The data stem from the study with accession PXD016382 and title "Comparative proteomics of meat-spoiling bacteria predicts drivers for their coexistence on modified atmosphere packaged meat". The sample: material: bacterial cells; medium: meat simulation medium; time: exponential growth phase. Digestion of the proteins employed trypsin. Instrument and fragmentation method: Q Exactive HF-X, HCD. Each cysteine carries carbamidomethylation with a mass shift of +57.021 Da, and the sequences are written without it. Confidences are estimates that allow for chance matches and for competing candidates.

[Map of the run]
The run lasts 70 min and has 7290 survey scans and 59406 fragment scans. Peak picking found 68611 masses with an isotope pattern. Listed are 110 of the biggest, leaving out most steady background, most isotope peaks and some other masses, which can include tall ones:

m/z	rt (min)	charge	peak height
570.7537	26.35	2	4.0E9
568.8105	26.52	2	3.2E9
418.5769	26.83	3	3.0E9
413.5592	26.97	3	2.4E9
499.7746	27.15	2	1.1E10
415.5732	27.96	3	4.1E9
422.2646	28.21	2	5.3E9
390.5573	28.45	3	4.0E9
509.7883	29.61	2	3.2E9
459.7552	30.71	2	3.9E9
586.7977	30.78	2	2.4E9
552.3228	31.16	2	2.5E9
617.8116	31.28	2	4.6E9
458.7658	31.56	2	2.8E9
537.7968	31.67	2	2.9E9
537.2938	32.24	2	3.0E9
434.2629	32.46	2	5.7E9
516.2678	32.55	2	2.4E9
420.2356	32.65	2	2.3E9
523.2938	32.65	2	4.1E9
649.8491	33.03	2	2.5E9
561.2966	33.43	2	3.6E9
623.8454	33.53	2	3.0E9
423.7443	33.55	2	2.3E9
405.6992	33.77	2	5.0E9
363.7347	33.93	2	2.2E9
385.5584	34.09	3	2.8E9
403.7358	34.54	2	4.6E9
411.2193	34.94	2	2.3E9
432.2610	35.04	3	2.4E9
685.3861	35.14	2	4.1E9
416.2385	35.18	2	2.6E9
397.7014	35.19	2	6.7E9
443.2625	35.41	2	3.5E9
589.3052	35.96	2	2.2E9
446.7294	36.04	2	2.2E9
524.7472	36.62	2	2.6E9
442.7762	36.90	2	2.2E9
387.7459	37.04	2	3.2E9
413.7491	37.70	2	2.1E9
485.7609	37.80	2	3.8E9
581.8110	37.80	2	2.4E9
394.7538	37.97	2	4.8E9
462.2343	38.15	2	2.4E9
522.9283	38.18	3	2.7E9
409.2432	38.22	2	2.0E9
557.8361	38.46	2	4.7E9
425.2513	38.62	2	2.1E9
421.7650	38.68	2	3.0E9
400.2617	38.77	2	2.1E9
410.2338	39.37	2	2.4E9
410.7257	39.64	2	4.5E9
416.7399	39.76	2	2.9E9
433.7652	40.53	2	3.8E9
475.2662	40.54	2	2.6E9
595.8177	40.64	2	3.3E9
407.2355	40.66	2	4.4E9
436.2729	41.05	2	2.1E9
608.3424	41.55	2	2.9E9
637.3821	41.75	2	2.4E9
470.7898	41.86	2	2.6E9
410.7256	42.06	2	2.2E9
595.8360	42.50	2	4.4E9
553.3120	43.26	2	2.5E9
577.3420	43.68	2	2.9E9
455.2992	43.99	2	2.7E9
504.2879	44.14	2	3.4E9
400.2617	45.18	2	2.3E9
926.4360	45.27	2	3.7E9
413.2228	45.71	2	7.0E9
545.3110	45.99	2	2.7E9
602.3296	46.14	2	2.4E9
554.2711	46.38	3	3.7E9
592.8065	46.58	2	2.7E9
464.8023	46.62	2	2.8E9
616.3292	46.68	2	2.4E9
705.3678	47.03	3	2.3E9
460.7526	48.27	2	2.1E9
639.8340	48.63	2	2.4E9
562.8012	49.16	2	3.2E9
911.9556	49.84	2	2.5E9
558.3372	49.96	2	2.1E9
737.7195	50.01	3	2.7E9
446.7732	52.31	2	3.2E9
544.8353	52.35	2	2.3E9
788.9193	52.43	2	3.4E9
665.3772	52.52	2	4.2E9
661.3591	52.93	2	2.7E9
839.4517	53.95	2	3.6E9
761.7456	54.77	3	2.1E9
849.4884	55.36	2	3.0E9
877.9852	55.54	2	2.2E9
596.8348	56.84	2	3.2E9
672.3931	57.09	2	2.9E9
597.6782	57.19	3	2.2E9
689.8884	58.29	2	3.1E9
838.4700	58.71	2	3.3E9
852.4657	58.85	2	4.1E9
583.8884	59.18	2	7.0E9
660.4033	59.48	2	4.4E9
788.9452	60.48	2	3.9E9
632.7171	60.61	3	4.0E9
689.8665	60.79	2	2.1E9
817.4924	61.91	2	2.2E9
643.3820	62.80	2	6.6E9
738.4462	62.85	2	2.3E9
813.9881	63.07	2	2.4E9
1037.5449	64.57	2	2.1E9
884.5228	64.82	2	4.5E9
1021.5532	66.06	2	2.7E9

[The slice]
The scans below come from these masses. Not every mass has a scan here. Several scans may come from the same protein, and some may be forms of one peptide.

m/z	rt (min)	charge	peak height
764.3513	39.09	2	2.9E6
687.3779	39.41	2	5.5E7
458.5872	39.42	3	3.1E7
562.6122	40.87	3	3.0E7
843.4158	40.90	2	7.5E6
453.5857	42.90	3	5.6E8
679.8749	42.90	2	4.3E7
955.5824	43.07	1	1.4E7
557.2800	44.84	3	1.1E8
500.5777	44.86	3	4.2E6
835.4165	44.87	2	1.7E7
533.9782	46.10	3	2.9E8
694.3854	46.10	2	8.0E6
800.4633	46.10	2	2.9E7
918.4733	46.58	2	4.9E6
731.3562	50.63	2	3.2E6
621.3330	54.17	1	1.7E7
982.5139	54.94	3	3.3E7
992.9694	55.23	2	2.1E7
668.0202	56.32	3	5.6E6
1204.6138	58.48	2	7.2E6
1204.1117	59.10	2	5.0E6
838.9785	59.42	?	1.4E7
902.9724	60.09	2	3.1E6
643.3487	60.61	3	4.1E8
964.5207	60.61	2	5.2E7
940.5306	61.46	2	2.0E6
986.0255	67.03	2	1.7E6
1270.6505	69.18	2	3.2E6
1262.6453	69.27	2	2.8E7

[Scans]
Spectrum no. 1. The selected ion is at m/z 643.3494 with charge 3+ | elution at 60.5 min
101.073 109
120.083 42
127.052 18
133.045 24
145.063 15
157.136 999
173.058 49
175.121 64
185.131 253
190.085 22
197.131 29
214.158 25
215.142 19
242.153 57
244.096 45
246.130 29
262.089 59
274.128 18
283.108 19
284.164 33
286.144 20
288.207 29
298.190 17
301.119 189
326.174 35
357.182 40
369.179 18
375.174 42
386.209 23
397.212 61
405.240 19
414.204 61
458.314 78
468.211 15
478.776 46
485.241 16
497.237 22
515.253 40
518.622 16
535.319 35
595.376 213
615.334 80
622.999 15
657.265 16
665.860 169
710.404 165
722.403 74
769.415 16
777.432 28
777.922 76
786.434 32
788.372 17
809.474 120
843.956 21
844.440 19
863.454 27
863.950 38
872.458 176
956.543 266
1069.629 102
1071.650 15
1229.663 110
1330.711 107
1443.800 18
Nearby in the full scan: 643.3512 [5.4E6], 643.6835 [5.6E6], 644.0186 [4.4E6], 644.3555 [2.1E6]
Rank 1: AIGDQLTCIFVDHGLLR 0.99
From: GMP synthase [glutamine-hydrolyzing] (guaA, A0A1D2LS55)
Identified fragments: imm Q = 101.073 | imm F = 120.083 | imm C(cam) = 133.045 | internal GD-CO = 145.063 | a_2 = 157.136 | internal GD = 173.058 | y_1 = 175.121 | b_2 = 185.131 | internal LT-H2O = 197.131 | a_3 = 214.158 | internal LT = 215.142 | b_3 = 242.153 | internal DQ = 244.096 | internal TC = 262.089 | internal IGD = 286.144 | y_2 = 288.207 | y_5 2+ = 298.190 | internal GDQ = 301.119 | b_4 = 357.182 | internal LTC = 375.174 | y_7 2+ = 405.240 | internal IGDQ = 414.204 | y_4 = 458.314 | b_5-NH3 = 468.211 | y_8 2+ = 478.776 | b_5 = 485.241 | y_9 2+ = 535.319 | y_5 = 595.376 | y_10 2+ = 615.334 | y_11 2+ = 665.860 | y_6 = 710.404 | y_12 2+ = 722.403 | y_13-H2O 2+ = 777.432 | y_13-NH3 2+ = 777.922 | y_13 2+ = 786.434 | y_7 = 809.474 | y_15-H2O 2+ = 863.454 | y_15-NH3 2+ = 863.950 | y_15 2+ = 872.458 | y_8 = 956.543 | y_9 = 1069.629 | y_10 = 1229.663 | y_11 = 1330.711 | y_12 = 1443.800

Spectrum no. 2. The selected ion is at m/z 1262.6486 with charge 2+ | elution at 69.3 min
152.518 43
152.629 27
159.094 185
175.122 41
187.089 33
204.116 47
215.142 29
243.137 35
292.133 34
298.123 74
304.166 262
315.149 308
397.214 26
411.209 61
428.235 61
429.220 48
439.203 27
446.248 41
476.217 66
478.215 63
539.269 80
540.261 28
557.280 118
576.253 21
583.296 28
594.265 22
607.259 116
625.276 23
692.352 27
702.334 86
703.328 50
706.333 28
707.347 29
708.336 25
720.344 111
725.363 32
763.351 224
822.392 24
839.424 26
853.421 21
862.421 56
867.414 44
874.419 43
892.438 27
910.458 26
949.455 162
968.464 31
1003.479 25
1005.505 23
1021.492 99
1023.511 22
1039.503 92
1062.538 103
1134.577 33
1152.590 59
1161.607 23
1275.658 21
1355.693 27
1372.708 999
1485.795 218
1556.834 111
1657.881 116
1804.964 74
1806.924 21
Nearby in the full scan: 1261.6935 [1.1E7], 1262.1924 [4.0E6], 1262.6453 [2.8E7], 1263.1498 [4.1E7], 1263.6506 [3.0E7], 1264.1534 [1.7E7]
Rank 1: EIWQYFTALPNVLSVGVMGDER 0.99
From: GMP synthase [glutamine-hydrolyzing] (guaA, A0A1D2LS55)
Identified fragments: imm W = 159.094 | y_1 = 175.122 | a_2 = 215.142 | b_2 = 243.137 | internal QY = 292.133 | y_2 = 304.166 | internal WQ = 315.149 | b_3-H2O = 411.209 | internal IWQ = 428.235 | b_3 = 429.220 | internal QYF = 439.203 | y_4 = 476.217 | internal WQY = 478.215 | b_4-H2O = 539.269 | b_4 = 557.280 | y_5 = 607.259 | a_5 = 692.352 | b_5-H2O = 702.334 | y_6 = 706.333 | b_5 = 720.344 | y_7 = 763.351 | a_6 = 839.424 | y_8 = 862.421 | b_6 = 867.414 | y_9 = 949.455 | b_7 = 968.464 | b_8-H2O = 1021.492 | b_8 = 1039.503 | y_10 = 1062.538 | b_9-H2O = 1134.577 | b_9 = 1152.590 | y_11 = 1161.607 | y_12 = 1275.658 | y_13-NH3 = 1355.693 | y_13 = 1372.708 | y_14 = 1485.795 | y_15 = 1556.834 | y_16 = 1657.881 | y_17 = 1804.964

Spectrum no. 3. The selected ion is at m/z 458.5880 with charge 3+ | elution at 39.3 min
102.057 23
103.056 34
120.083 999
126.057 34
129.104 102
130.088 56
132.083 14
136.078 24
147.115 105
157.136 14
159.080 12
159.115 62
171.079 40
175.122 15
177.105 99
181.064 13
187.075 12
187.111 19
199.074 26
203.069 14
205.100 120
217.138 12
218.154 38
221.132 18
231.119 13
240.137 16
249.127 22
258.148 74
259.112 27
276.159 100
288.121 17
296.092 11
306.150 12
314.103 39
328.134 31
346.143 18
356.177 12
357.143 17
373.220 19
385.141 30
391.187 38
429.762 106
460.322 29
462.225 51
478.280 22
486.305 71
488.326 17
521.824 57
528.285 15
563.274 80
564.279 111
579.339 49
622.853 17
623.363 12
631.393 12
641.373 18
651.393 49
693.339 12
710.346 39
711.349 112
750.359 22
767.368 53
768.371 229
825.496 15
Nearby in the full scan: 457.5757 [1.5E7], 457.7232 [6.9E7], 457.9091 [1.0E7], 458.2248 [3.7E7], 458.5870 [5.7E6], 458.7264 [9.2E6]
Rank 1: ESDAILREEIAK 0.99
From: GMP synthase [glutamine-hydrolyzing] (guaA, A0A1D2LS55)
Identified fragments: a_1 = 102.057 | y_1-H2O = 129.104 | y_1-NH3 = 130.088 | y_1 = 147.115 | b_2-H2O = 199.074 | y_2 = 218.154 | b_3-H2O = 314.103 | y_6 2+ = 373.220 | b_4-H2O = 385.141 | y_7 2+ = 429.762 | y_8 2+ = 486.305 | y_9 2+ = 521.824 | y_10 2+ = 579.339 | y_11 2+ = 622.853

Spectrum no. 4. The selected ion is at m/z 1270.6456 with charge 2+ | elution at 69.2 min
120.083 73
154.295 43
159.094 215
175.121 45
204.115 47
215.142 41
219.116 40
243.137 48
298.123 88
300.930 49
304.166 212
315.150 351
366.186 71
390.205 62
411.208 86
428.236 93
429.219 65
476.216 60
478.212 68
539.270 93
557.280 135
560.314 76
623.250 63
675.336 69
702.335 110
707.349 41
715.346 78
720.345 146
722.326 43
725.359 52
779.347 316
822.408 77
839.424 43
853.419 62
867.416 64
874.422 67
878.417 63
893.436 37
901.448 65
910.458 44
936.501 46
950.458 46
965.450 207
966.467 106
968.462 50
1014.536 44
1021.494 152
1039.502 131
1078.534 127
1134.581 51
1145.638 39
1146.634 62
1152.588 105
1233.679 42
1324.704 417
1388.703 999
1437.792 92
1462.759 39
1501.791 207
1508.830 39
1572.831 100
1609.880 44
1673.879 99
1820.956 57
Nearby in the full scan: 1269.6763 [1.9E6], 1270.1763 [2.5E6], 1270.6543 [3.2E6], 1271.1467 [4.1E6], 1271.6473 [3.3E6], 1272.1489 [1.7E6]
Relative to scan 2, the neutral mass is about 15.99 Da heavier. Shared peaks include scan 2's b_5, b_6, b_7, b_8, b_9, y_1, y_2 and y_4. Moved by the same mass: that scan's y_5 to 623.250, y_6 to 722.326, y_7 to 779.347, y_8 to 878.417, y_9 to 965.450.
Rank 1: EIWQYFTALPNVLSVGVM[+15.9949]GDER 0.99
From: GMP synthase [glutamine-hydrolyzing] (guaA, A0A1D2LS55)
Identified fragments: imm F = 120.083 | imm W = 159.094 | y_1 = 175.121 | a_2 = 215.142 | b_2 = 243.137 | y_2 = 304.166 | internal WQ = 315.150 | b_3-H2O = 411.208 | internal IWQ = 428.236 | b_3 = 429.219 | y_4 = 476.216 | internal WQY = 478.212 | b_4-H2O = 539.270 | b_4 = 557.280 | y_5 = 623.250 | b_5-H2O = 702.335 | y_7-CH4SO = 715.346 | b_5 = 720.345 | y_6 = 722.326 | y_7 = 779.347 | a_6 = 839.424 | b_6 = 867.416 | y_8 = 878.417 | y_9-CH4SO = 901.448 | b_7-H2O = 950.458 | y_9 = 965.450 | b_7 = 968.462 | y_10-CH4SO = 1014.536 | b_8-H2O = 1021.494 | b_8 = 1039.502 | y_10 = 1078.534 | b_9-H2O = 1134.581 | b_9 = 1152.588 | y_13-CH4SO = 1324.704 | y_13 = 1388.703 | y_14-CH4SO = 1437.792 | b_12 = 1462.759 | y_14 = 1501.791 | y_15-CH4SO = 1508.830 | y_15 = 1572.831 | y_16-CH4SO = 1609.880 | y_16 = 1673.879 | y_17 = 1820.956

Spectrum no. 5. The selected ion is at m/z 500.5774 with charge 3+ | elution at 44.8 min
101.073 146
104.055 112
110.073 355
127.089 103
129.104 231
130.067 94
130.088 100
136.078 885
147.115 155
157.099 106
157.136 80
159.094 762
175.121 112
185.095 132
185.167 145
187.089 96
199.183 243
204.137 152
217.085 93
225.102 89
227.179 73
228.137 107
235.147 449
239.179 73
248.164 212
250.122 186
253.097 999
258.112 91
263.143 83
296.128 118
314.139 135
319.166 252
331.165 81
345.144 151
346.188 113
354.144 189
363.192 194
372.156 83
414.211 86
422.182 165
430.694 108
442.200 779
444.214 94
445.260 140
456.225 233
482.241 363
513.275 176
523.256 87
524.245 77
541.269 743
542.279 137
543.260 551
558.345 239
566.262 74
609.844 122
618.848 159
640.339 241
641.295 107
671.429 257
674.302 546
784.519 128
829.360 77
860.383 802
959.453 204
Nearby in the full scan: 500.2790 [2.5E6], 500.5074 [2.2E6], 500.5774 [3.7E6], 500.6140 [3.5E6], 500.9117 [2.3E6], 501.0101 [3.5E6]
Rank 1: PSEQVVWMSHGDK 0.99
From: GMP synthase [glutamine-hydrolyzing] (guaA, A0A1D2LS55)
Identified fragments: imm Q = 101.073 | imm M = 104.055 | imm H = 110.073 | y_1-H2O = 129.104 | y_1-NH3 = 130.088 | y_1 = 147.115 | a_2 = 157.099 | imm W = 159.094 | b_2 = 185.095 | internal SE = 217.085 | internal SH = 225.102 | internal QV = 228.137 | internal EQ = 258.112 | b_3-H2O = 296.128 | b_3 = 314.139 | y_3 = 319.166 | internal SEQ = 345.144 | y_7-NH3 2+ = 422.182 | y_7 2+ = 430.694 | b_4 = 442.200 | internal SEQV = 444.214 | y_4 = 456.225 | a_5 = 513.275 | b_5-H2O = 523.256 | b_5-NH3 = 524.245 | b_5 = 541.269 | y_5 = 543.260 | b_6 = 640.339 | y_6 = 674.302 | y_7 = 860.383 | y_8 = 959.453

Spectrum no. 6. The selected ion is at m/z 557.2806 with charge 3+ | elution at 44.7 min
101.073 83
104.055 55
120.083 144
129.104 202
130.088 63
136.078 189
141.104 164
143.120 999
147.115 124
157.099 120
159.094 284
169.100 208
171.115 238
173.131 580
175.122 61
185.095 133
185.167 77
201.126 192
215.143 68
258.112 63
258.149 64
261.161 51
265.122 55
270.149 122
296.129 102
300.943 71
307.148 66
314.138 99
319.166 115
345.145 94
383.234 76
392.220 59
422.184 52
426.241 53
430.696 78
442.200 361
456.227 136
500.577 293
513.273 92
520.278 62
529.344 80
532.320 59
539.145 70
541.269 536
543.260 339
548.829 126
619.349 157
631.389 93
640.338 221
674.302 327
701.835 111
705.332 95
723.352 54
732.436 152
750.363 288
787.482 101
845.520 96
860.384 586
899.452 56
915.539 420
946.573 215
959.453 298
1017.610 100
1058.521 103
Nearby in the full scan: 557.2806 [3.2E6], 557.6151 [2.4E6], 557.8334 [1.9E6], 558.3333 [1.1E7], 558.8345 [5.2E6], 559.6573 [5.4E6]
Compared with scan 5, the neutral mass is about 170.11 Da heavier. The two peak together, so the shorter may have broken off the longer in the ion source. Recurring here: that scan's y_1, y_3, y_4, y_5, y_6, y_7, y_7 2+ and y_8.
Rank 1: GLPSEQVVWMSHGDK 0.99
From: GMP synthase [glutamine-hydrolyzing] (guaA, A0A1D2LS55)
Identified fragments: imm Q = 101.073 | imm M = 104.055 | y_1-H2O = 129.104 | y_1-NH3 = 130.088 | a_2 = 143.120 | y_1 = 147.115 | imm W = 159.094 | b_2 = 171.115 | internal PSE-H2O = 296.129 | internal PSE = 314.138 | y_3 = 319.166 | internal SEQ = 345.145 | y_7-NH3 2+ = 422.184 | y_7 2+ = 430.696 | internal PSEQ = 442.200 | y_4 = 456.227 | y_13 3+ = 500.577 | internal PSEQV = 541.269 | y_5 = 543.260 | internal PSEQVV = 640.338 | y_6 = 674.302 | y_12 2+ = 701.835 | y_13 2+ = 750.363 | y_7 = 860.384 | y_8 = 959.453 | y_9 = 1058.521

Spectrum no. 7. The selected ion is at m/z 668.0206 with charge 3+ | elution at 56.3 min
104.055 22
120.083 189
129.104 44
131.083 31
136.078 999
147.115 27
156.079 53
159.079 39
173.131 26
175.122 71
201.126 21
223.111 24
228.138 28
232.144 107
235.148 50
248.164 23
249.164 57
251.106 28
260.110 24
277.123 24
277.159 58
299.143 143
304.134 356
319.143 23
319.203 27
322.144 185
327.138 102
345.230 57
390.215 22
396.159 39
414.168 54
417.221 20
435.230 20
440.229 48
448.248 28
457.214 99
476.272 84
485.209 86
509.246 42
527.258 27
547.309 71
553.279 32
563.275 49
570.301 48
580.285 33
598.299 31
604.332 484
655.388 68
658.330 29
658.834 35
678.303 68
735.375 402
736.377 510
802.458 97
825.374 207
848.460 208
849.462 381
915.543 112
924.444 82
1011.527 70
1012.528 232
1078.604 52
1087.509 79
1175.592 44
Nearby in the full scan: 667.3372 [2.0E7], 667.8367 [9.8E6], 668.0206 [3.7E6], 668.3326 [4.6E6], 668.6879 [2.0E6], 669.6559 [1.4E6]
Rank 1: KIIGNEFIYVFDDEATK 0.99
From: GMP synthase [glutamine-hydrolyzing] (guaA, A0A1D2LS55)
Identified fragments: imm F = 120.083 | y_1-H2O = 129.104 | imm Y = 136.078 | y_1 = 147.115 | y_2 = 248.164 | y_3 = 319.203 | y_4 = 448.248 | y_5 = 563.275 | b_6 = 655.388 | y_6 = 678.303 | b_7 = 802.458 | y_7 = 825.374 | b_8 = 915.543 | y_8 = 924.444 | b_9 = 1078.604 | y_9 = 1087.509
Looks chimeric with: ASYYLMGAMLGR (2+, m/z 666.84): b_2 = 159.079 | y_1 = 175.122 | y_2 = 232.144 | b_3 = 322.144 | y_3 = 345.230 | y_4 = 476.272 | b_4 = 485.209 | y_5 = 547.309 | b_5 = 598.299 | y_6 = 604.332 | y_7 = 735.375 | y_8 = 848.460 | y_9 = 1011.527

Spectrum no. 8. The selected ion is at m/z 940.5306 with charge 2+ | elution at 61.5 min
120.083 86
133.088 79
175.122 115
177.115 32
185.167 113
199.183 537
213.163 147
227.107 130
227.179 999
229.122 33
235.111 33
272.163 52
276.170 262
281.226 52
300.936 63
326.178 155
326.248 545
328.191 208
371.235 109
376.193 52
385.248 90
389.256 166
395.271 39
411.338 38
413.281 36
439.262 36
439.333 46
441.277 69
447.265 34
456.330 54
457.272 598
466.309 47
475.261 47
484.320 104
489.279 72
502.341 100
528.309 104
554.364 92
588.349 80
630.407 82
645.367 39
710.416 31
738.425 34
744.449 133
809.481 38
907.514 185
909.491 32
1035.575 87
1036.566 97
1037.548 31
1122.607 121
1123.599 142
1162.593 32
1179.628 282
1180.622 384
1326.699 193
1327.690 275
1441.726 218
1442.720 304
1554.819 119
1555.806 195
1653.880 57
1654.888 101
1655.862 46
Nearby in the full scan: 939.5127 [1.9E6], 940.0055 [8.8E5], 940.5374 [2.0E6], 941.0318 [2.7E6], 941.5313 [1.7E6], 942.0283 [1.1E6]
Rank 1: IIVLDFGSQYNQLITR 0.99
From: GMP synthase [glutamine-hydrolyzing] (guaA, A0A1D2LS55)
Identified fragments: imm F = 120.083 | y_1 = 175.122 | internal IV-CO = 185.167 | a_2 = 199.183 | internal IV = 213.163 | b_2 = 227.179 | internal LD = 229.122 | y_2 = 276.170 | b_3 = 326.248 | internal VLD = 328.191 | internal LDF = 376.193 | y_3 = 389.256 | a_4 = 411.338 | b_4 = 439.333 | internal IVLD = 441.277 | internal VLDF = 475.261 | y_4 = 502.341 | b_5 = 554.364 | y_5 = 630.407 | y_6 = 744.449 | y_7 = 907.514 | y_8 = 1035.575 | y_9 = 1122.607 | y_10-NH3 = 1162.593 | y_10 = 1179.628 | y_10 13C = 1180.622 | y_11 = 1326.699 | y_12 = 1441.726 | y_12 13C = 1442.720 | y_13 = 1554.819 | y_14 = 1653.880 | y_14 13C = 1654.888

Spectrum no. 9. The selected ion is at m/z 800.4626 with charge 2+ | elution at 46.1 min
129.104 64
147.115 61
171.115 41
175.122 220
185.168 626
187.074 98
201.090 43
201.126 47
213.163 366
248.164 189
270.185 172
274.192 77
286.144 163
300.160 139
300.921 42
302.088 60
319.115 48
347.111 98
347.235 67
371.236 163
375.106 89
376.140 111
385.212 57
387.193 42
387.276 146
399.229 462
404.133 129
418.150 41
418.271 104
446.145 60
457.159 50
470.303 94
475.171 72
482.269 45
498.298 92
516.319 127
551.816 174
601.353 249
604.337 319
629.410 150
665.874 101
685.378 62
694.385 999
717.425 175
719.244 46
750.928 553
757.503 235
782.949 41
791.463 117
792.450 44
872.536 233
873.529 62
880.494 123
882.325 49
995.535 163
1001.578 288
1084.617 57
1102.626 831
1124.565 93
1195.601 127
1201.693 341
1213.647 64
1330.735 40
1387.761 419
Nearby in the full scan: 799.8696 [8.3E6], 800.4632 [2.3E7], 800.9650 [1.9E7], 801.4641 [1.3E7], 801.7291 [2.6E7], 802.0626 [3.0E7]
Rank 1: VLGEVTEDKLEIVR 0.99
From: GMP synthase [glutamine-hydrolyzing] (guaA, A0A1D2LS55)
Identified fragments: internal LG = 171.115 | y_1 = 175.122 | a_2 = 185.168 | internal GE = 187.074 | internal VT = 201.126 | b_2 = 213.163 | b_3 = 270.185 | y_2 = 274.192 | internal GEV = 286.144 | internal LGE = 300.160 | a_4 = 371.236 | internal GEVT = 387.193 | y_3 = 387.276 | b_4 = 399.229 | a_5 = 470.303 | b_5 = 498.298 | y_4 = 516.319 | y_9 2+ = 551.816 | y_10 2+ = 601.353 | y_5 = 629.410 | y_11 2+ = 665.874 | y_12-H2O 2+ = 685.378 | y_12 2+ = 694.385 | y_13 2+ = 750.928 | y_6 = 757.503 | prec-H2O 2+ = 791.463 | y_7 = 872.536 | y_8 = 1001.578 | y_9-H2O = 1084.617 | y_9 = 1102.626 | y_10 = 1201.693 | b_11 = 1213.647 | y_11 = 1330.735 | y_12 = 1387.761

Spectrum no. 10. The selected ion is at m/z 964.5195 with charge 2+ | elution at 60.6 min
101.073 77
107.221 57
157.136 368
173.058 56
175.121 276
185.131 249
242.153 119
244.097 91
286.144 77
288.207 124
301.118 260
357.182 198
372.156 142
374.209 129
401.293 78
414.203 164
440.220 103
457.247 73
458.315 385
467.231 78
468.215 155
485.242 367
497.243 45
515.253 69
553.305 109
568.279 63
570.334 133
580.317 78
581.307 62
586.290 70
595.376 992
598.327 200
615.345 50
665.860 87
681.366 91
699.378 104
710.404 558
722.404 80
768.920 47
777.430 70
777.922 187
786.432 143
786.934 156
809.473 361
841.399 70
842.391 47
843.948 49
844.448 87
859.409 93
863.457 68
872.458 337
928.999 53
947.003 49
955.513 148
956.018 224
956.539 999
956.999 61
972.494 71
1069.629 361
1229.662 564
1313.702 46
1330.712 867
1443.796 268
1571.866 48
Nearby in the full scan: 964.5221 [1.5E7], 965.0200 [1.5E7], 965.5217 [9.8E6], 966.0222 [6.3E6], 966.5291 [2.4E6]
Same neutral mass as scan 1, in a different charge state and at about the same time. Shared peaks include scan 1's y_9, y_10, y_11, y_11 2+, y_12, y_12 2+, y_13 2+ and y_15 2+.
Rank 1: AIGDQLTCIFVDHGLLR 0.99
From: GMP synthase [glutamine-hydrolyzing] (guaA, A0A1D2LS55)
Identified fragments: imm Q = 101.073 | a_2 = 157.136 | internal GD = 173.058 | y_1 = 175.121 | b_2 = 185.131 | b_3 = 242.153 | internal DQ = 244.097 | internal IGD = 286.144 | y_2 = 288.207 | internal GDQ = 301.118 | b_4 = 357.182 | y_3 = 401.293 | internal IGDQ = 414.203 | a_5 = 457.247 | y_4 = 458.315 | b_5-H2O = 467.231 | b_5-NH3 = 468.215 | b_5 = 485.242 | a_6 = 570.334 | b_6-H2O = 580.317 | b_6-NH3 = 581.307 | y_5 = 595.376 | b_6 = 598.327 | y_11 2+ = 665.860 | b_7-H2O = 681.366 | b_7 = 699.378 | y_6 = 710.404 | y_12 2+ = 722.404 | y_13-H2O 2+ = 777.430 | y_13-NH3 2+ = 777.922 | y_13 2+ = 786.432 | y_13 2+ 13C = 786.934 | y_7 = 809.473 | b_8-H2O = 841.399 | y_14 2+ = 843.948 | y_14 2+ 13C = 844.448 | b_8 = 859.409 | y_15-H2O 2+ = 863.457 | y_15 2+ = 872.458 | y_16 2+ = 928.999 | prec-H2O 2+ = 955.513 | prec-H2O 2+ 13C = 956.018 | y_8 = 956.539 | b_9 = 972.494 | y_9 = 1069.629 | y_10 = 1229.662 | y_11 = 1330.712 | y_12 = 1443.796 | y_13 = 1571.866

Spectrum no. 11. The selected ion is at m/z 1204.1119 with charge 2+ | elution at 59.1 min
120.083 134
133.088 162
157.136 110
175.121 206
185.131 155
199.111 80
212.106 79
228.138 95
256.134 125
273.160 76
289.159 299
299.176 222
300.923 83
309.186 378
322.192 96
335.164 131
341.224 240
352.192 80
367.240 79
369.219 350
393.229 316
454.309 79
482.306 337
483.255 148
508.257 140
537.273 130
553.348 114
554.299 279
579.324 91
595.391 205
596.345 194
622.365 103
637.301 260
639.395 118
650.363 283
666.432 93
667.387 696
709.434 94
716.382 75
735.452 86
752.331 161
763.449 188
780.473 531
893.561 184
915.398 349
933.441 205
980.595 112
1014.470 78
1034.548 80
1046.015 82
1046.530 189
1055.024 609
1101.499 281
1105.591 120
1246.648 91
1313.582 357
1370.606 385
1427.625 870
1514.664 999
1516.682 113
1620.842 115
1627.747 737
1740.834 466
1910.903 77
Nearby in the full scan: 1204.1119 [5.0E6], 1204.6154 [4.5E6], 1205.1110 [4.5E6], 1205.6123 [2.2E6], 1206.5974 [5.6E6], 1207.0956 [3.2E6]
Rank 1: ALNPTGIILSGGPN[+0.9840]SVYDEDAFR 0.98
From: GMP synthase [glutamine-hydrolyzing] (guaA, A0A1D2LS55)
Identified fragments: imm F = 120.083 | a_2 = 157.136 | y_1 = 175.121 | b_2 = 185.131 | internal PT = 199.111 | internal NP = 212.106 | internal LN = 228.138 | internal PTG = 256.134 | b_3 = 299.176 | y_2 = 322.192 | internal PTGI = 369.219 | y_3 = 393.229 | internal PTGII = 482.306 | y_4 = 508.257 | b_6-NH3 = 537.273 | b_6 = 554.299 | internal PTGIIL = 595.391 | y_5 = 637.301 | a_7 = 639.395 | b_7-NH3 = 650.363 | b_7 = 667.387 | y_6 = 752.331 | b_8-NH3 = 763.449 | b_8 = 780.473 | b_9 = 893.561 | y_7 = 915.398 | b_10 = 980.595 | y_8 = 1014.470 | y_20-H2O 2+ = 1046.015 | y_20 2+ = 1055.024 | y_9 = 1101.499 | y_11 = 1313.582 | y_12 = 1370.606 | y_13 = 1427.625 | y_14 = 1514.664 | y_15 = 1627.747 | y_16 = 1740.834

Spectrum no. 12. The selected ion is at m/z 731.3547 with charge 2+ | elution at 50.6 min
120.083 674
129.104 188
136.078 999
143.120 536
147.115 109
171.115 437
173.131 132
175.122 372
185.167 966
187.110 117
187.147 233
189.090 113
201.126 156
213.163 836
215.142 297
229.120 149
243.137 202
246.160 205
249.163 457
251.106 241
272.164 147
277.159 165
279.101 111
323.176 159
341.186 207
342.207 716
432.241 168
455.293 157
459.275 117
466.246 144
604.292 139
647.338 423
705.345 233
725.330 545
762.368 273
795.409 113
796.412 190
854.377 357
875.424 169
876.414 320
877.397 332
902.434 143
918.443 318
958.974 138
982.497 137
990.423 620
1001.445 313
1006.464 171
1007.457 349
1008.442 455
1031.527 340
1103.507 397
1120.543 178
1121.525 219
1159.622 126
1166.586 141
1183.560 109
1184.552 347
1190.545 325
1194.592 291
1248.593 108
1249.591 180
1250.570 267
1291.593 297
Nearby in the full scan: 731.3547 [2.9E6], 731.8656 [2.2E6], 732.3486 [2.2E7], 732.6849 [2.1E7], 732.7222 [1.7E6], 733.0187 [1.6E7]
Rank 1: AVTS[-18.0106]IDGMTGDWAR 0.55; AVTSID[-18.0106]GMTGDWAR 0.35
Localization is not certain.
From: GMP synthase [glutamine-hydrolyzing] (guaA, A0A1D2LS55)
Identified fragments (top candidate): a_2 = 143.120 | b_2 = 171.115 | y_1 = 175.122 | y_2 = 246.160 | b_3 = 272.164 | b_4-H2O = 323.176 | b_4 = 341.186 | y_3 = 432.241 | y_5 = 604.292 | y_6 = 705.345 | y_9-H2O = 990.423 | y_9 = 1008.442 | y_10-H2O = 1103.507 | y_10 = 1121.525 | y_11 = 1190.545 | y_12 = 1291.593

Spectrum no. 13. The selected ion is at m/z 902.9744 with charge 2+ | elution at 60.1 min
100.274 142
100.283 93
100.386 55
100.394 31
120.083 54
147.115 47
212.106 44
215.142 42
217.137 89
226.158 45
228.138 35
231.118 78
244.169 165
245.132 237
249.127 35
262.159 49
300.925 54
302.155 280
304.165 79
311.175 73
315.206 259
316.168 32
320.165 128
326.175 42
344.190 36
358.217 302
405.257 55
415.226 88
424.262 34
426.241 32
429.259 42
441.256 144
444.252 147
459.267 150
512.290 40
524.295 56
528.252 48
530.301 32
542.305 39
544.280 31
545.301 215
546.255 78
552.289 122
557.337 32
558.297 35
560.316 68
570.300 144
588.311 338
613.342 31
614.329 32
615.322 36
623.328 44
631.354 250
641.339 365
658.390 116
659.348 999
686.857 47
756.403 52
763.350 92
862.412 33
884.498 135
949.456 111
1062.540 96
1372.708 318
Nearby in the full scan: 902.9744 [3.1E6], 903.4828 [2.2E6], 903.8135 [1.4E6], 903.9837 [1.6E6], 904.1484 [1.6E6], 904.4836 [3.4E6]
Against scan 2, the neutral mass is about 719.35 Da lighter. Shared peaks include that scan's y_2, y_7, y_8, y_9, y_10 and y_13.
Rank 1: FTALPNVLSVGVMGDER 0.99
From: GMP synthase [glutamine-hydrolyzing] (guaA, A0A1D2LS55)
Identified fragments: imm F = 120.083 | b_2-H2O = 231.118 | b_2 = 249.127 | b_3-H2O = 302.155 | y_2 = 304.165 | b_3 = 320.165 | b_5-H2O = 512.290 | b_5 = 530.301 | y_13 2+ = 686.857 | y_7 = 763.350 | y_8 = 862.412 | y_9 = 949.456 | y_10 = 1062.540 | y_13 = 1372.708

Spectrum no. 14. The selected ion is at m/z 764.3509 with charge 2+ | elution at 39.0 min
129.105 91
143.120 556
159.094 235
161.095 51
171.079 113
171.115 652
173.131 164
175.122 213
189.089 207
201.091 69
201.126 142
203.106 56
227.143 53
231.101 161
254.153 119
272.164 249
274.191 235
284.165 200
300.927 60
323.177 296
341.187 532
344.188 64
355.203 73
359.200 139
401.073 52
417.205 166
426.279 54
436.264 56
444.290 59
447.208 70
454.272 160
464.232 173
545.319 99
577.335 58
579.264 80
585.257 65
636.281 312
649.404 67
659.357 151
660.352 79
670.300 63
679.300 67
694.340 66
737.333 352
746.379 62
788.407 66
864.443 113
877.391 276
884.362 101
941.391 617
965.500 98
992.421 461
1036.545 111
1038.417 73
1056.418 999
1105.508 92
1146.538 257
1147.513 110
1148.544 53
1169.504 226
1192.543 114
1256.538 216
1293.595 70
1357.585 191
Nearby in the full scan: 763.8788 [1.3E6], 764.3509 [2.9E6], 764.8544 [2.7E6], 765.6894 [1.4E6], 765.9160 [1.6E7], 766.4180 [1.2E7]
Rank 1: AVTSIDGM[+15.9949]TGDW[+31.9898]AR 0.90
From: GMP synthase [glutamine-hydrolyzing] (guaA, A0A1D2LS55)
Identified fragments: a_2 = 143.120 | imm W = 159.094 | internal TS-CO = 161.095 | internal TS-H2O = 171.079 | b_2 = 171.115 | internal VT-CO = 173.131 | y_1 = 175.122 | internal TS = 189.089 | internal VT = 201.126 | b_3-H2O = 254.153 | b_3 = 272.164 | b_4-H2O = 341.187 | b_4 = 359.200 | internal TSID = 417.205 | y_3-NH3 = 447.208 | b_5-H2O = 454.272 | y_3 = 464.232 | y_4 = 579.264 | y_10 2+ = 585.257 | y_5 = 636.281 | y_12 2+ = 679.300 | y_6 = 737.333 | y_8-CH4SO = 877.391 | y_7 = 884.362 | y_8 = 941.391 | y_9-CH4SO = 992.421 | y_9-H2O = 1038.417 | y_9 = 1056.418 | y_10-CH4SO = 1105.508 | y_10 = 1169.504 | y_11-CH4SO = 1192.543 | y_11 = 1256.538 | y_12-CH4SO = 1293.595 | y_12 = 1357.585

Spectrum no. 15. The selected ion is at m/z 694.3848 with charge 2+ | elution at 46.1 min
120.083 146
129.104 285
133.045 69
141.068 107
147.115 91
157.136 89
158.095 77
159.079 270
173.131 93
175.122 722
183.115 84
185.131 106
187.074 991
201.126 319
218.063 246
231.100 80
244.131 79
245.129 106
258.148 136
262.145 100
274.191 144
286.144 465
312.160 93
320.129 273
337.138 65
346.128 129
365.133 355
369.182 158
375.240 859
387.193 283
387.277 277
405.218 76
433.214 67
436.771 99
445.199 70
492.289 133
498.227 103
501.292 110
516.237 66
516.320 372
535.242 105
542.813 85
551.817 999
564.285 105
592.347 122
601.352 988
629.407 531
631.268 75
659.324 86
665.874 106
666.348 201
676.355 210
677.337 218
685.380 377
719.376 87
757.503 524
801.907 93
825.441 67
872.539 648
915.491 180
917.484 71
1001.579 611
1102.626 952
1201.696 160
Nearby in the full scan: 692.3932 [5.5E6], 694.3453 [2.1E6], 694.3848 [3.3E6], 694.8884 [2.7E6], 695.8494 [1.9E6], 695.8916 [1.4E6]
Against scan 9, the neutral mass is about 212.16 Da lighter. The two peak together, so the shorter may have broken off the longer in the ion source. Shared peaks include that scan's y_6, y_7, y_8, y_9, y_9 2+, y_10, y_10 2+ and y_11 2+. Shifted by that mass: scan 9's b_4 to 187.074 (b_2 here), b_5 to 286.144 (b_3 here).
Rank 1: GEVTEDKLEIVR 0.99
From: GMP synthase [glutamine-hydrolyzing] (guaA, A0A1D2LS55)
Identified fragments: y_1-NH3 = 158.095 | a_2 = 159.079 | internal VT-CO = 173.131 | y_1 = 175.122 | internal VT-H2O = 183.115 | b_2 = 187.074 | internal VT = 201.126 | internal TE = 231.100 | internal DK = 244.131 | a_3 = 258.148 | y_2 = 274.191 | b_3 = 286.144 | internal TED = 346.128 | b_4-H2O = 369.182 | b_4 = 387.193 | y_3 = 387.277 | y_7 2+ = 436.771 | internal VTED = 445.199 | y_8-H2O 2+ = 492.289 | b_5-H2O = 498.227 | y_8 2+ = 501.292 | b_5 = 516.237 | y_4 = 516.320 | y_9-H2O 2+ = 542.813 | y_9 2+ = 551.817 | y_10-H2O 2+ = 592.347 | y_10 2+ = 601.352 | y_5 = 629.407 | b_6 = 631.268 | y_11 2+ = 665.874 | prec-H2O 2+ = 685.380 | y_6 = 757.503 | y_7 = 872.539 | y_8 = 1001.579 | y_9 = 1102.626 | y_10 = 1201.696

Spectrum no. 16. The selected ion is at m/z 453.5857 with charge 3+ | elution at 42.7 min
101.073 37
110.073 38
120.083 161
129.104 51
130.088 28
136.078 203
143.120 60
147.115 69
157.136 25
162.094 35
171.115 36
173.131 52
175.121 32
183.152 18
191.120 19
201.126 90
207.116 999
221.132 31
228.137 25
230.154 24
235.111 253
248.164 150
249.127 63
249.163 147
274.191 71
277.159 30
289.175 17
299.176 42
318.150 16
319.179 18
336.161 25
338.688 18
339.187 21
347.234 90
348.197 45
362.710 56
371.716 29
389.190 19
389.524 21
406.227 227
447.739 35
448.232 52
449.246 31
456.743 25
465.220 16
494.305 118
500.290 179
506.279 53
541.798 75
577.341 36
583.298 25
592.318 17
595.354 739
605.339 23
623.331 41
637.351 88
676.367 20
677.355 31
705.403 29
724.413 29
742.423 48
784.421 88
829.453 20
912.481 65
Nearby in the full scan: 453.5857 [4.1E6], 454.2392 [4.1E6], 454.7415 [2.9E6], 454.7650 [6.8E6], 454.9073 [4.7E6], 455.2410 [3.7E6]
Rank 1: IYAVQFHPEVR 0.99
From: GMP synthase [glutamine-hydrolyzing] (guaA, A0A1D2LS55)
Identified fragments: imm Q = 101.073 | imm H = 110.073 | imm F = 120.083 | imm Y = 136.078 | y_1 = 175.121 | a_2 = 249.163 | y_2 = 274.191 | b_2 = 277.159 | internal AVQ = 299.176 | y_5 2+ = 319.179 | b_3 = 348.197 | y_7-H2O 2+ = 447.739 | y_7-NH3 2+ = 448.232 | y_7 2+ = 456.743 | y_4 = 500.290 | y_8 2+ = 506.279 | y_9 2+ = 541.798 | y_10 2+ = 623.331 | y_5 = 637.351 | y_6 = 784.421 | y_7 = 912.481

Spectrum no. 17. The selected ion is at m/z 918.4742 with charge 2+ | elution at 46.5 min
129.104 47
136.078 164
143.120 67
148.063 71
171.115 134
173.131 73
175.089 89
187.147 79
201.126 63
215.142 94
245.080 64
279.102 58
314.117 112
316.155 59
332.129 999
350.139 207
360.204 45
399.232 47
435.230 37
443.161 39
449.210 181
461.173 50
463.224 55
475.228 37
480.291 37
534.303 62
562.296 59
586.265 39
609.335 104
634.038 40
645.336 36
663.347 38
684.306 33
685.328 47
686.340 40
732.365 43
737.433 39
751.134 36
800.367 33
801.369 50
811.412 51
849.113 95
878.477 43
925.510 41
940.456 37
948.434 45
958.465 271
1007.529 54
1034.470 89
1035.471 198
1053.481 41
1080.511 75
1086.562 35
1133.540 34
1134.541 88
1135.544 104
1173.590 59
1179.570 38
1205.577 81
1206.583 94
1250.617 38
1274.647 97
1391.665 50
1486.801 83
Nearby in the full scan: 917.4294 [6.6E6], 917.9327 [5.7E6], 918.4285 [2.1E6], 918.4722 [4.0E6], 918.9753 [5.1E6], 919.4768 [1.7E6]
Rank 1: VAYDITSKPPATIEW[+15.9949]E 0.90
From: GMP synthase [glutamine-hydrolyzing] (guaA, A0A1D2LS55)
Identified fragments: imm Y = 136.078 | a_2 = 143.120 | y_1 = 148.063 | b_2 = 171.115 | internal IT-CO = 187.147 | internal IT = 215.142 | internal YD = 279.102 | y_2-H2O = 332.129 | y_2 = 350.139 | b_4 = 449.210 | y_3-H2O = 461.173 | internal AYDI = 463.224 | internal PPATI = 480.291 | a_5 = 534.303 | b_5 = 562.296 | internal PPATIE = 609.335 | b_6-H2O = 645.336 | b_6 = 663.347 | b_7-H2O = 732.365 | b_8 = 878.477 | y_8-H2O = 940.456 | y_8 = 958.465 | y_9 = 1086.562 | y_10 = 1173.590 | y_11 = 1274.647 | b_14 = 1486.801

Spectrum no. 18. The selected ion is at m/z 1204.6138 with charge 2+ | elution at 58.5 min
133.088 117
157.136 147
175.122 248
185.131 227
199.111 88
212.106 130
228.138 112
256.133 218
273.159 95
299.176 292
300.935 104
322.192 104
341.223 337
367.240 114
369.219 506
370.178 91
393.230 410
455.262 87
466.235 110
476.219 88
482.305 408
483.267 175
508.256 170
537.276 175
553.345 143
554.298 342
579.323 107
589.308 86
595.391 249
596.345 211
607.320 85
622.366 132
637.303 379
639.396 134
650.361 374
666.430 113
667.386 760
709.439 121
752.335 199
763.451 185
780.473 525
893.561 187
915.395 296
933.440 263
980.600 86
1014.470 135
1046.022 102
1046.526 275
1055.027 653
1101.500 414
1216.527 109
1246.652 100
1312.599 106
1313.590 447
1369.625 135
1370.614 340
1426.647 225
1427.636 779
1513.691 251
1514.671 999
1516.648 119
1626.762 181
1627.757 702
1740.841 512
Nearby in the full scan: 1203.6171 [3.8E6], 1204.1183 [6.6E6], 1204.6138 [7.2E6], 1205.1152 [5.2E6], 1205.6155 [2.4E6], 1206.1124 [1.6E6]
Rank 1: ALNPTGIILSGGPN[+0.9840]SVYDEDAFR with an M+1 precursor 0.90
From: GMP synthase [glutamine-hydrolyzing] (guaA, A0A1D2LS55)
Identified fragments: a_2 = 157.136 | y_1 = 175.122 | b_2 = 185.131 | internal PT = 199.111 | internal NP = 212.106 | internal LN = 228.138 | internal PTG = 256.133 | b_3 = 299.176 | y_2 = 322.192 | internal PTGI = 369.219 | internal NPTG = 370.178 | y_3 = 393.230 | internal PTGII = 482.305 | y_4 = 508.256 | b_6-NH3 = 537.276 | b_6 = 554.298 | internal PTGIIL = 595.391 | y_5 = 637.303 | a_7 = 639.396 | b_7-NH3 = 650.361 | b_7 = 667.386 | y_6 = 752.335 | b_8-NH3 = 763.451 | b_8 = 780.473 | b_9 = 893.561 | y_7 = 915.395 | b_10 = 980.600 | y_8 = 1014.470 | y_20-H2O 2+ = 1046.022 | y_20-H2O 2+ 13C = 1046.526 | y_20 2+ = 1055.027 | y_9 = 1101.500 | y_10 = 1216.527 | y_11 = 1313.590 | y_12 = 1370.614 | y_13 = 1427.636 | y_14 = 1514.671 | y_15 = 1627.757 | y_16 = 1740.841

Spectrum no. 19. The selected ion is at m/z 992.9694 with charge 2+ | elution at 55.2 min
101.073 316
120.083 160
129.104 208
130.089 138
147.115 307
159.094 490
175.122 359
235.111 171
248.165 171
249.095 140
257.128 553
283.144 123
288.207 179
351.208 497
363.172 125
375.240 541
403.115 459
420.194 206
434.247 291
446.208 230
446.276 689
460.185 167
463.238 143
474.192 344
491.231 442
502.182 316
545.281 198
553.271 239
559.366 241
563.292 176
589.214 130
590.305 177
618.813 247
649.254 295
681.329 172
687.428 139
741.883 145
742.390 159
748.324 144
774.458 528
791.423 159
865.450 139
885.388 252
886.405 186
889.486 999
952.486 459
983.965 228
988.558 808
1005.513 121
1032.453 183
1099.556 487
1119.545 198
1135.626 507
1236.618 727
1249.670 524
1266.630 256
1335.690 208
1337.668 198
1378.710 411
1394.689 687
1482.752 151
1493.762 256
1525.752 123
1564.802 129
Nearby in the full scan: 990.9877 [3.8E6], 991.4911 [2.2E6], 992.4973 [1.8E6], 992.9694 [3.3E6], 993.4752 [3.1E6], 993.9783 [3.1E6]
Rank 1: GDWTM[+15.9949]ENFVDSQIASIR 0.99
From: GMP synthase [glutamine-hydrolyzing] (guaA, A0A1D2LS55)
Identified fragments: imm Q = 101.073 | imm F = 120.083 | imm W = 159.094 | y_1 = 175.122 | y_2 = 288.207 | y_3 = 375.240 | y_4 = 446.276 | b_4 = 460.185 | y_5 = 559.366 | b_5-H2O = 589.214 | y_6 = 687.428 | y_7 = 774.458 | y_8 = 889.486 | prec-H2O 2+ = 983.965 | y_9 = 988.558 | b_9-CH4SO = 1032.453 | y_10 = 1135.626 | y_11 = 1249.670 | y_12 = 1378.710 | y_13 = 1525.752
Looks chimeric with: AGQYAVGAFNTNNLEWTK (2+, m/z 992.50): y_1 = 147.115 | y_2 = 248.165 | b_3 = 257.128 | b_4 = 420.194 | y_3 = 434.247 | b_5 = 491.231 | y_4 = 563.292 | b_6 = 590.305 | y_8 = 1005.513 | y_10 = 1266.630 | y_11 = 1337.668 | y_12 = 1394.689 | y_13 = 1493.762 | y_14 = 1564.802

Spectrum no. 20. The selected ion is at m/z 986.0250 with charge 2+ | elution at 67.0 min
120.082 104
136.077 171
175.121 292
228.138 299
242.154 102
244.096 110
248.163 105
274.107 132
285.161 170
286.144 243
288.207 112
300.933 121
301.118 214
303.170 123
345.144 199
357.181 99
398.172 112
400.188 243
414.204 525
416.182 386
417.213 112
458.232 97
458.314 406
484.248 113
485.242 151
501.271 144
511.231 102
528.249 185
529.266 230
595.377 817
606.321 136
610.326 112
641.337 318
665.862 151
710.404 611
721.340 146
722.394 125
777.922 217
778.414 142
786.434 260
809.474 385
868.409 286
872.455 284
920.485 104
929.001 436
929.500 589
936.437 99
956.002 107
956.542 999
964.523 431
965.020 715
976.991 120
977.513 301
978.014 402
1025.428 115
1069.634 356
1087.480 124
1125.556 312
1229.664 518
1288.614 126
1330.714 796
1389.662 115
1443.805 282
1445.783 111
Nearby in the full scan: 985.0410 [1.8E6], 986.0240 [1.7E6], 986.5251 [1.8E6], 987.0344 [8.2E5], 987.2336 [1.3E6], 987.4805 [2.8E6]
Compared with scan 1, this peptide measures about 43.01 Da heavier. Recurring here: that scan's y_8, y_9, y_10, y_11, y_11 2+, y_12, y_13 2+ and y_15 2+. Shifted by that mass: that scan's b_2 to 228.138, b_3 to 285.161, b_4 to 400.188, b_5 to 528.249.
Rank 1: [+43.0058]-AIGDQLTCIFVDHGLLR 0.80
From: GMP synthase [glutamine-hydrolyzing] (guaA, A0A1D2LS55), if the peptide is right
Identified fragments: imm F = 120.082 | y_1 = 175.121 | b_2 = 228.138 | internal QL = 242.154 | internal DQ = 244.096 | b_3 = 285.161 | internal IGD = 286.144 | y_2 = 288.207 | internal GDQ = 301.118 | internal DQL = 357.181 | b_4 = 400.188 | internal IGDQ = 414.204 | internal DQLT = 458.232 | y_4 = 458.314 | b_5 = 528.249 | y_5 = 595.377 | b_6 = 641.337 | y_11 2+ = 665.862 | y_6 = 710.404 | y_13-NH3 2+ = 777.922 | y_13 2+ = 786.434 | y_7 = 809.474 | y_15 2+ = 872.455 | y_16-NH3 2+ = 920.485 | y_16 2+ = 929.001 | y_16 2+ 13C = 929.500 | y_8 = 956.542 | prec-NH3 2+ = 977.513 | prec-NH3 2+ 13C = 978.014 | y_9 = 1069.634 | y_10 = 1229.664 | y_11 = 1330.714 | y_12 = 1443.805

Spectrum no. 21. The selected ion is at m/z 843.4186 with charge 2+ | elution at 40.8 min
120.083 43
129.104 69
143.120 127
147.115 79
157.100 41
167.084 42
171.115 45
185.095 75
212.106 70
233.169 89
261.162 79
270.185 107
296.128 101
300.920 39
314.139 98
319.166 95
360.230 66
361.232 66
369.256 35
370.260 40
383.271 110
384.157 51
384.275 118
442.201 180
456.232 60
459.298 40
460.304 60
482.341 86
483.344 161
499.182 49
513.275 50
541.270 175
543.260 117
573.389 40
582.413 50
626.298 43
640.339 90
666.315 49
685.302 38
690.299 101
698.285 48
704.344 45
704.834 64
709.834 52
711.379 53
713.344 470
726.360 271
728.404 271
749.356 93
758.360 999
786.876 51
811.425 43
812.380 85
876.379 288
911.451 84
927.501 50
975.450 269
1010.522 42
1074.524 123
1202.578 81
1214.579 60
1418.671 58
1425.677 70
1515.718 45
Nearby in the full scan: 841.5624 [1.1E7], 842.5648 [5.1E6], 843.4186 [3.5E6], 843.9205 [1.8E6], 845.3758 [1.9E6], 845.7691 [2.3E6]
Relative to scan 6, the neutral mass is about 16.00 Da heavier. Shared peaks include that scan's b_2, y_1, y_3, y_4 and y_5. Moved by the same mass, divided by the ion's charge: scan 6's y_6 to 690.299, y_7 to 876.379, y_8 to 975.450, y_9 to 1074.524, y_12 2+ to 709.834.
Rank 1: GLPSEQVVWM[+15.9949]SHGDK 0.90
From: GMP synthase [glutamine-hydrolyzing] (guaA, A0A1D2LS55)
Identified fragments: y_1-H2O = 129.104 | a_2 = 143.120 | y_1 = 147.115 | b_2 = 171.115 | internal PSE-H2O = 296.128 | internal PSE = 314.139 | y_3 = 319.166 | internal PSEQ = 442.201 | y_4 = 456.232 | internal PSEQV = 541.270 | y_5 = 543.260 | y_6-CH4SO = 626.298 | internal PSEQVV = 640.339 | y_11 2+ = 666.315 | y_6 = 690.299 | y_12 2+ = 709.834 | b_7 = 711.379 | y_13-CH4SO 2+ = 726.360 | y_13-H2O 2+ = 749.356 | y_13 2+ = 758.360 | y_7-CH4SO = 812.380 | y_7 = 876.379 | y_8-CH4SO = 911.451 | y_8 = 975.450 | y_9-CH4SO = 1010.522 | y_9 = 1074.524 | y_10 = 1202.578 | y_12 = 1418.671 | y_13 = 1515.718

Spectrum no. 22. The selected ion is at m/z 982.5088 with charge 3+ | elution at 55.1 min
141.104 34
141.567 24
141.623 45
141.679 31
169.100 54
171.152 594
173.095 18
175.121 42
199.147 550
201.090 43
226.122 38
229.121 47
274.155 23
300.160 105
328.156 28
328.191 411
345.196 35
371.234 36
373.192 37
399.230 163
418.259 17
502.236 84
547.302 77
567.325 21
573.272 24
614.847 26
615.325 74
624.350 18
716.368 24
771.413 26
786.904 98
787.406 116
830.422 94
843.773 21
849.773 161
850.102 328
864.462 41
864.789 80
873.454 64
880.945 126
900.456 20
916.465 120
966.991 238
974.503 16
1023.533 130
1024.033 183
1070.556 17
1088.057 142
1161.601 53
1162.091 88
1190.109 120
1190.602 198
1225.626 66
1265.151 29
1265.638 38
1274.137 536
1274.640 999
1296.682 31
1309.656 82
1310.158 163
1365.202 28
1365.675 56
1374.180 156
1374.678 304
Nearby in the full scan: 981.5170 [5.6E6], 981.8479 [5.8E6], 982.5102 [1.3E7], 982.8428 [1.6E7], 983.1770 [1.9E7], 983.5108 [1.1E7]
Rank 1: VVEAPAGFEITATSPSCPITAIADESRR 0.99
From: GMP synthase [glutamine-hydrolyzing] (guaA, A0A1D2LS55)
Identified fragments: internal AP-CO = 141.104 | internal AP = 169.100 | a_2 = 171.152 | internal TA = 173.095 | y_1 = 175.121 | b_2 = 199.147 | internal EA = 201.090 | internal PAG = 226.122 | internal VE = 229.121 | y_4 2+ = 274.155 | internal VEA = 300.160 | b_3 = 328.191 | a_4 = 371.234 | internal PAGF = 373.192 | b_4 = 399.230 | y_3 = 418.259 | internal PAGFE = 502.236 | y_4 = 547.302 | b_6 = 567.325 | y_11 2+ = 614.847 | internal PAGFEI = 615.325 | b_7 = 624.350 | b_8 = 771.413 | y_14 2+ = 786.904 | y_14 2+ 13C = 787.406 | y_15 2+ = 830.422 | y_16 2+ = 880.945 | b_9 = 900.456 | y_17 2+ = 916.465 | y_18 2+ = 966.991 | y_19 2+ = 1023.533 | y_19 2+ 13C = 1024.033 | y_20 2+ = 1088.057 | y_22 2+ = 1190.109 | y_22 2+ 13C = 1190.602 | y_23 2+ = 1225.626 | y_24-H2O 2+ = 1265.151 | y_24-NH3 2+ = 1265.638 | y_24 2+ = 1274.137 | y_24 2+ 13C = 1274.640 | y_25 2+ = 1309.656 | y_25 2+ 13C = 1310.158 | y_26-NH3 2+ = 1365.675 | y_26 2+ = 1374.180 | y_26 2+ 13C = 1374.678

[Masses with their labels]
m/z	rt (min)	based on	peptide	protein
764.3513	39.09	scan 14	AVTSIDGM[+15.9949]TGDW[+31.9898]AR	guaA
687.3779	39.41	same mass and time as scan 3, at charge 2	ESDAILREEIAK	guaA
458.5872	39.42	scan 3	ESDAILREEIAK	guaA
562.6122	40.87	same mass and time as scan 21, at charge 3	GLPSEQVVWM[+15.9949]SHGDK	guaA
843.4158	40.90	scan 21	GLPSEQVVWM[+15.9949]SHGDK	guaA
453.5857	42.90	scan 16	IYAVQFHPEVR	guaA
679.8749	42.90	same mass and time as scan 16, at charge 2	IYAVQFHPEVR	guaA
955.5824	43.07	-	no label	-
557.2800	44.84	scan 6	GLPSEQVVWMSHGDK	guaA
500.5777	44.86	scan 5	PSEQVVWMSHGDK	guaA
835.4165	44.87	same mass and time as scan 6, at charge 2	GLPSEQVVWMSHGDK	guaA
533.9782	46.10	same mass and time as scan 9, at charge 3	VLGEVTEDKLEIVR	guaA
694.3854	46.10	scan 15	GEVTEDKLEIVR	guaA
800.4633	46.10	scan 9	VLGEVTEDKLEIVR	guaA
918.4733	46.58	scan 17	VAYDITSKPPATIEW[+15.9949]E	guaA
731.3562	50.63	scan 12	AVTS[-18.0106]IDGMTGDWAR (site uncertain)	guaA
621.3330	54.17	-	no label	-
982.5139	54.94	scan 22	VVEAPAGFEITATSPSCPITAIADESRR	guaA
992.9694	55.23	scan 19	GDWTM[+15.9949]ENFVDSQIASIR	guaA
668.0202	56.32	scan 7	KIIGNEFIYVFDDEATK	guaA
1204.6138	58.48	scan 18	ALNPTGIILSGGPN[+0.9840]SVYDEDAFR with an M+1 precursor	guaA
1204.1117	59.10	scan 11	ALNPTGIILSGGPN[+0.9840]SVYDEDAFR	guaA
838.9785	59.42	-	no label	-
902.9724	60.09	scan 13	FTALPNVLSVGVMGDER	guaA
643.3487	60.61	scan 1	AIGDQLTCIFVDHGLLR	guaA
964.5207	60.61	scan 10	AIGDQLTCIFVDHGLLR	guaA
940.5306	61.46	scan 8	IIVLDFGSQYNQLITR	guaA
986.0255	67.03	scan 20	[+43.0058]-AIGDQLTCIFVDHGLLR (uncertain)	guaA, if the peptide is right
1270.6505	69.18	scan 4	EIWQYFTALPNVLSVGVM[+15.9949]GDER	guaA
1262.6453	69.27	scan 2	EIWQYFTALPNVLSVGVMGDER	guaA

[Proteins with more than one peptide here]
- Scans 1, 2, 3, 4, 5, 6, 7, 8, 9, 10, 11, 12, 13, 14, 15, 16, 17, 18, 19, 21 and 22: 16 peptides of GMP synthase [glutamine-hydrolyzing] (guaA, A0A1D2LS55). These scans cover residues 7-22, 45-67, 121-174, 195-211, 239-255, 298-314, 398-423, 429-450, 460-473 and 496-511 of its 511 residues. Scan 20 may belong here too.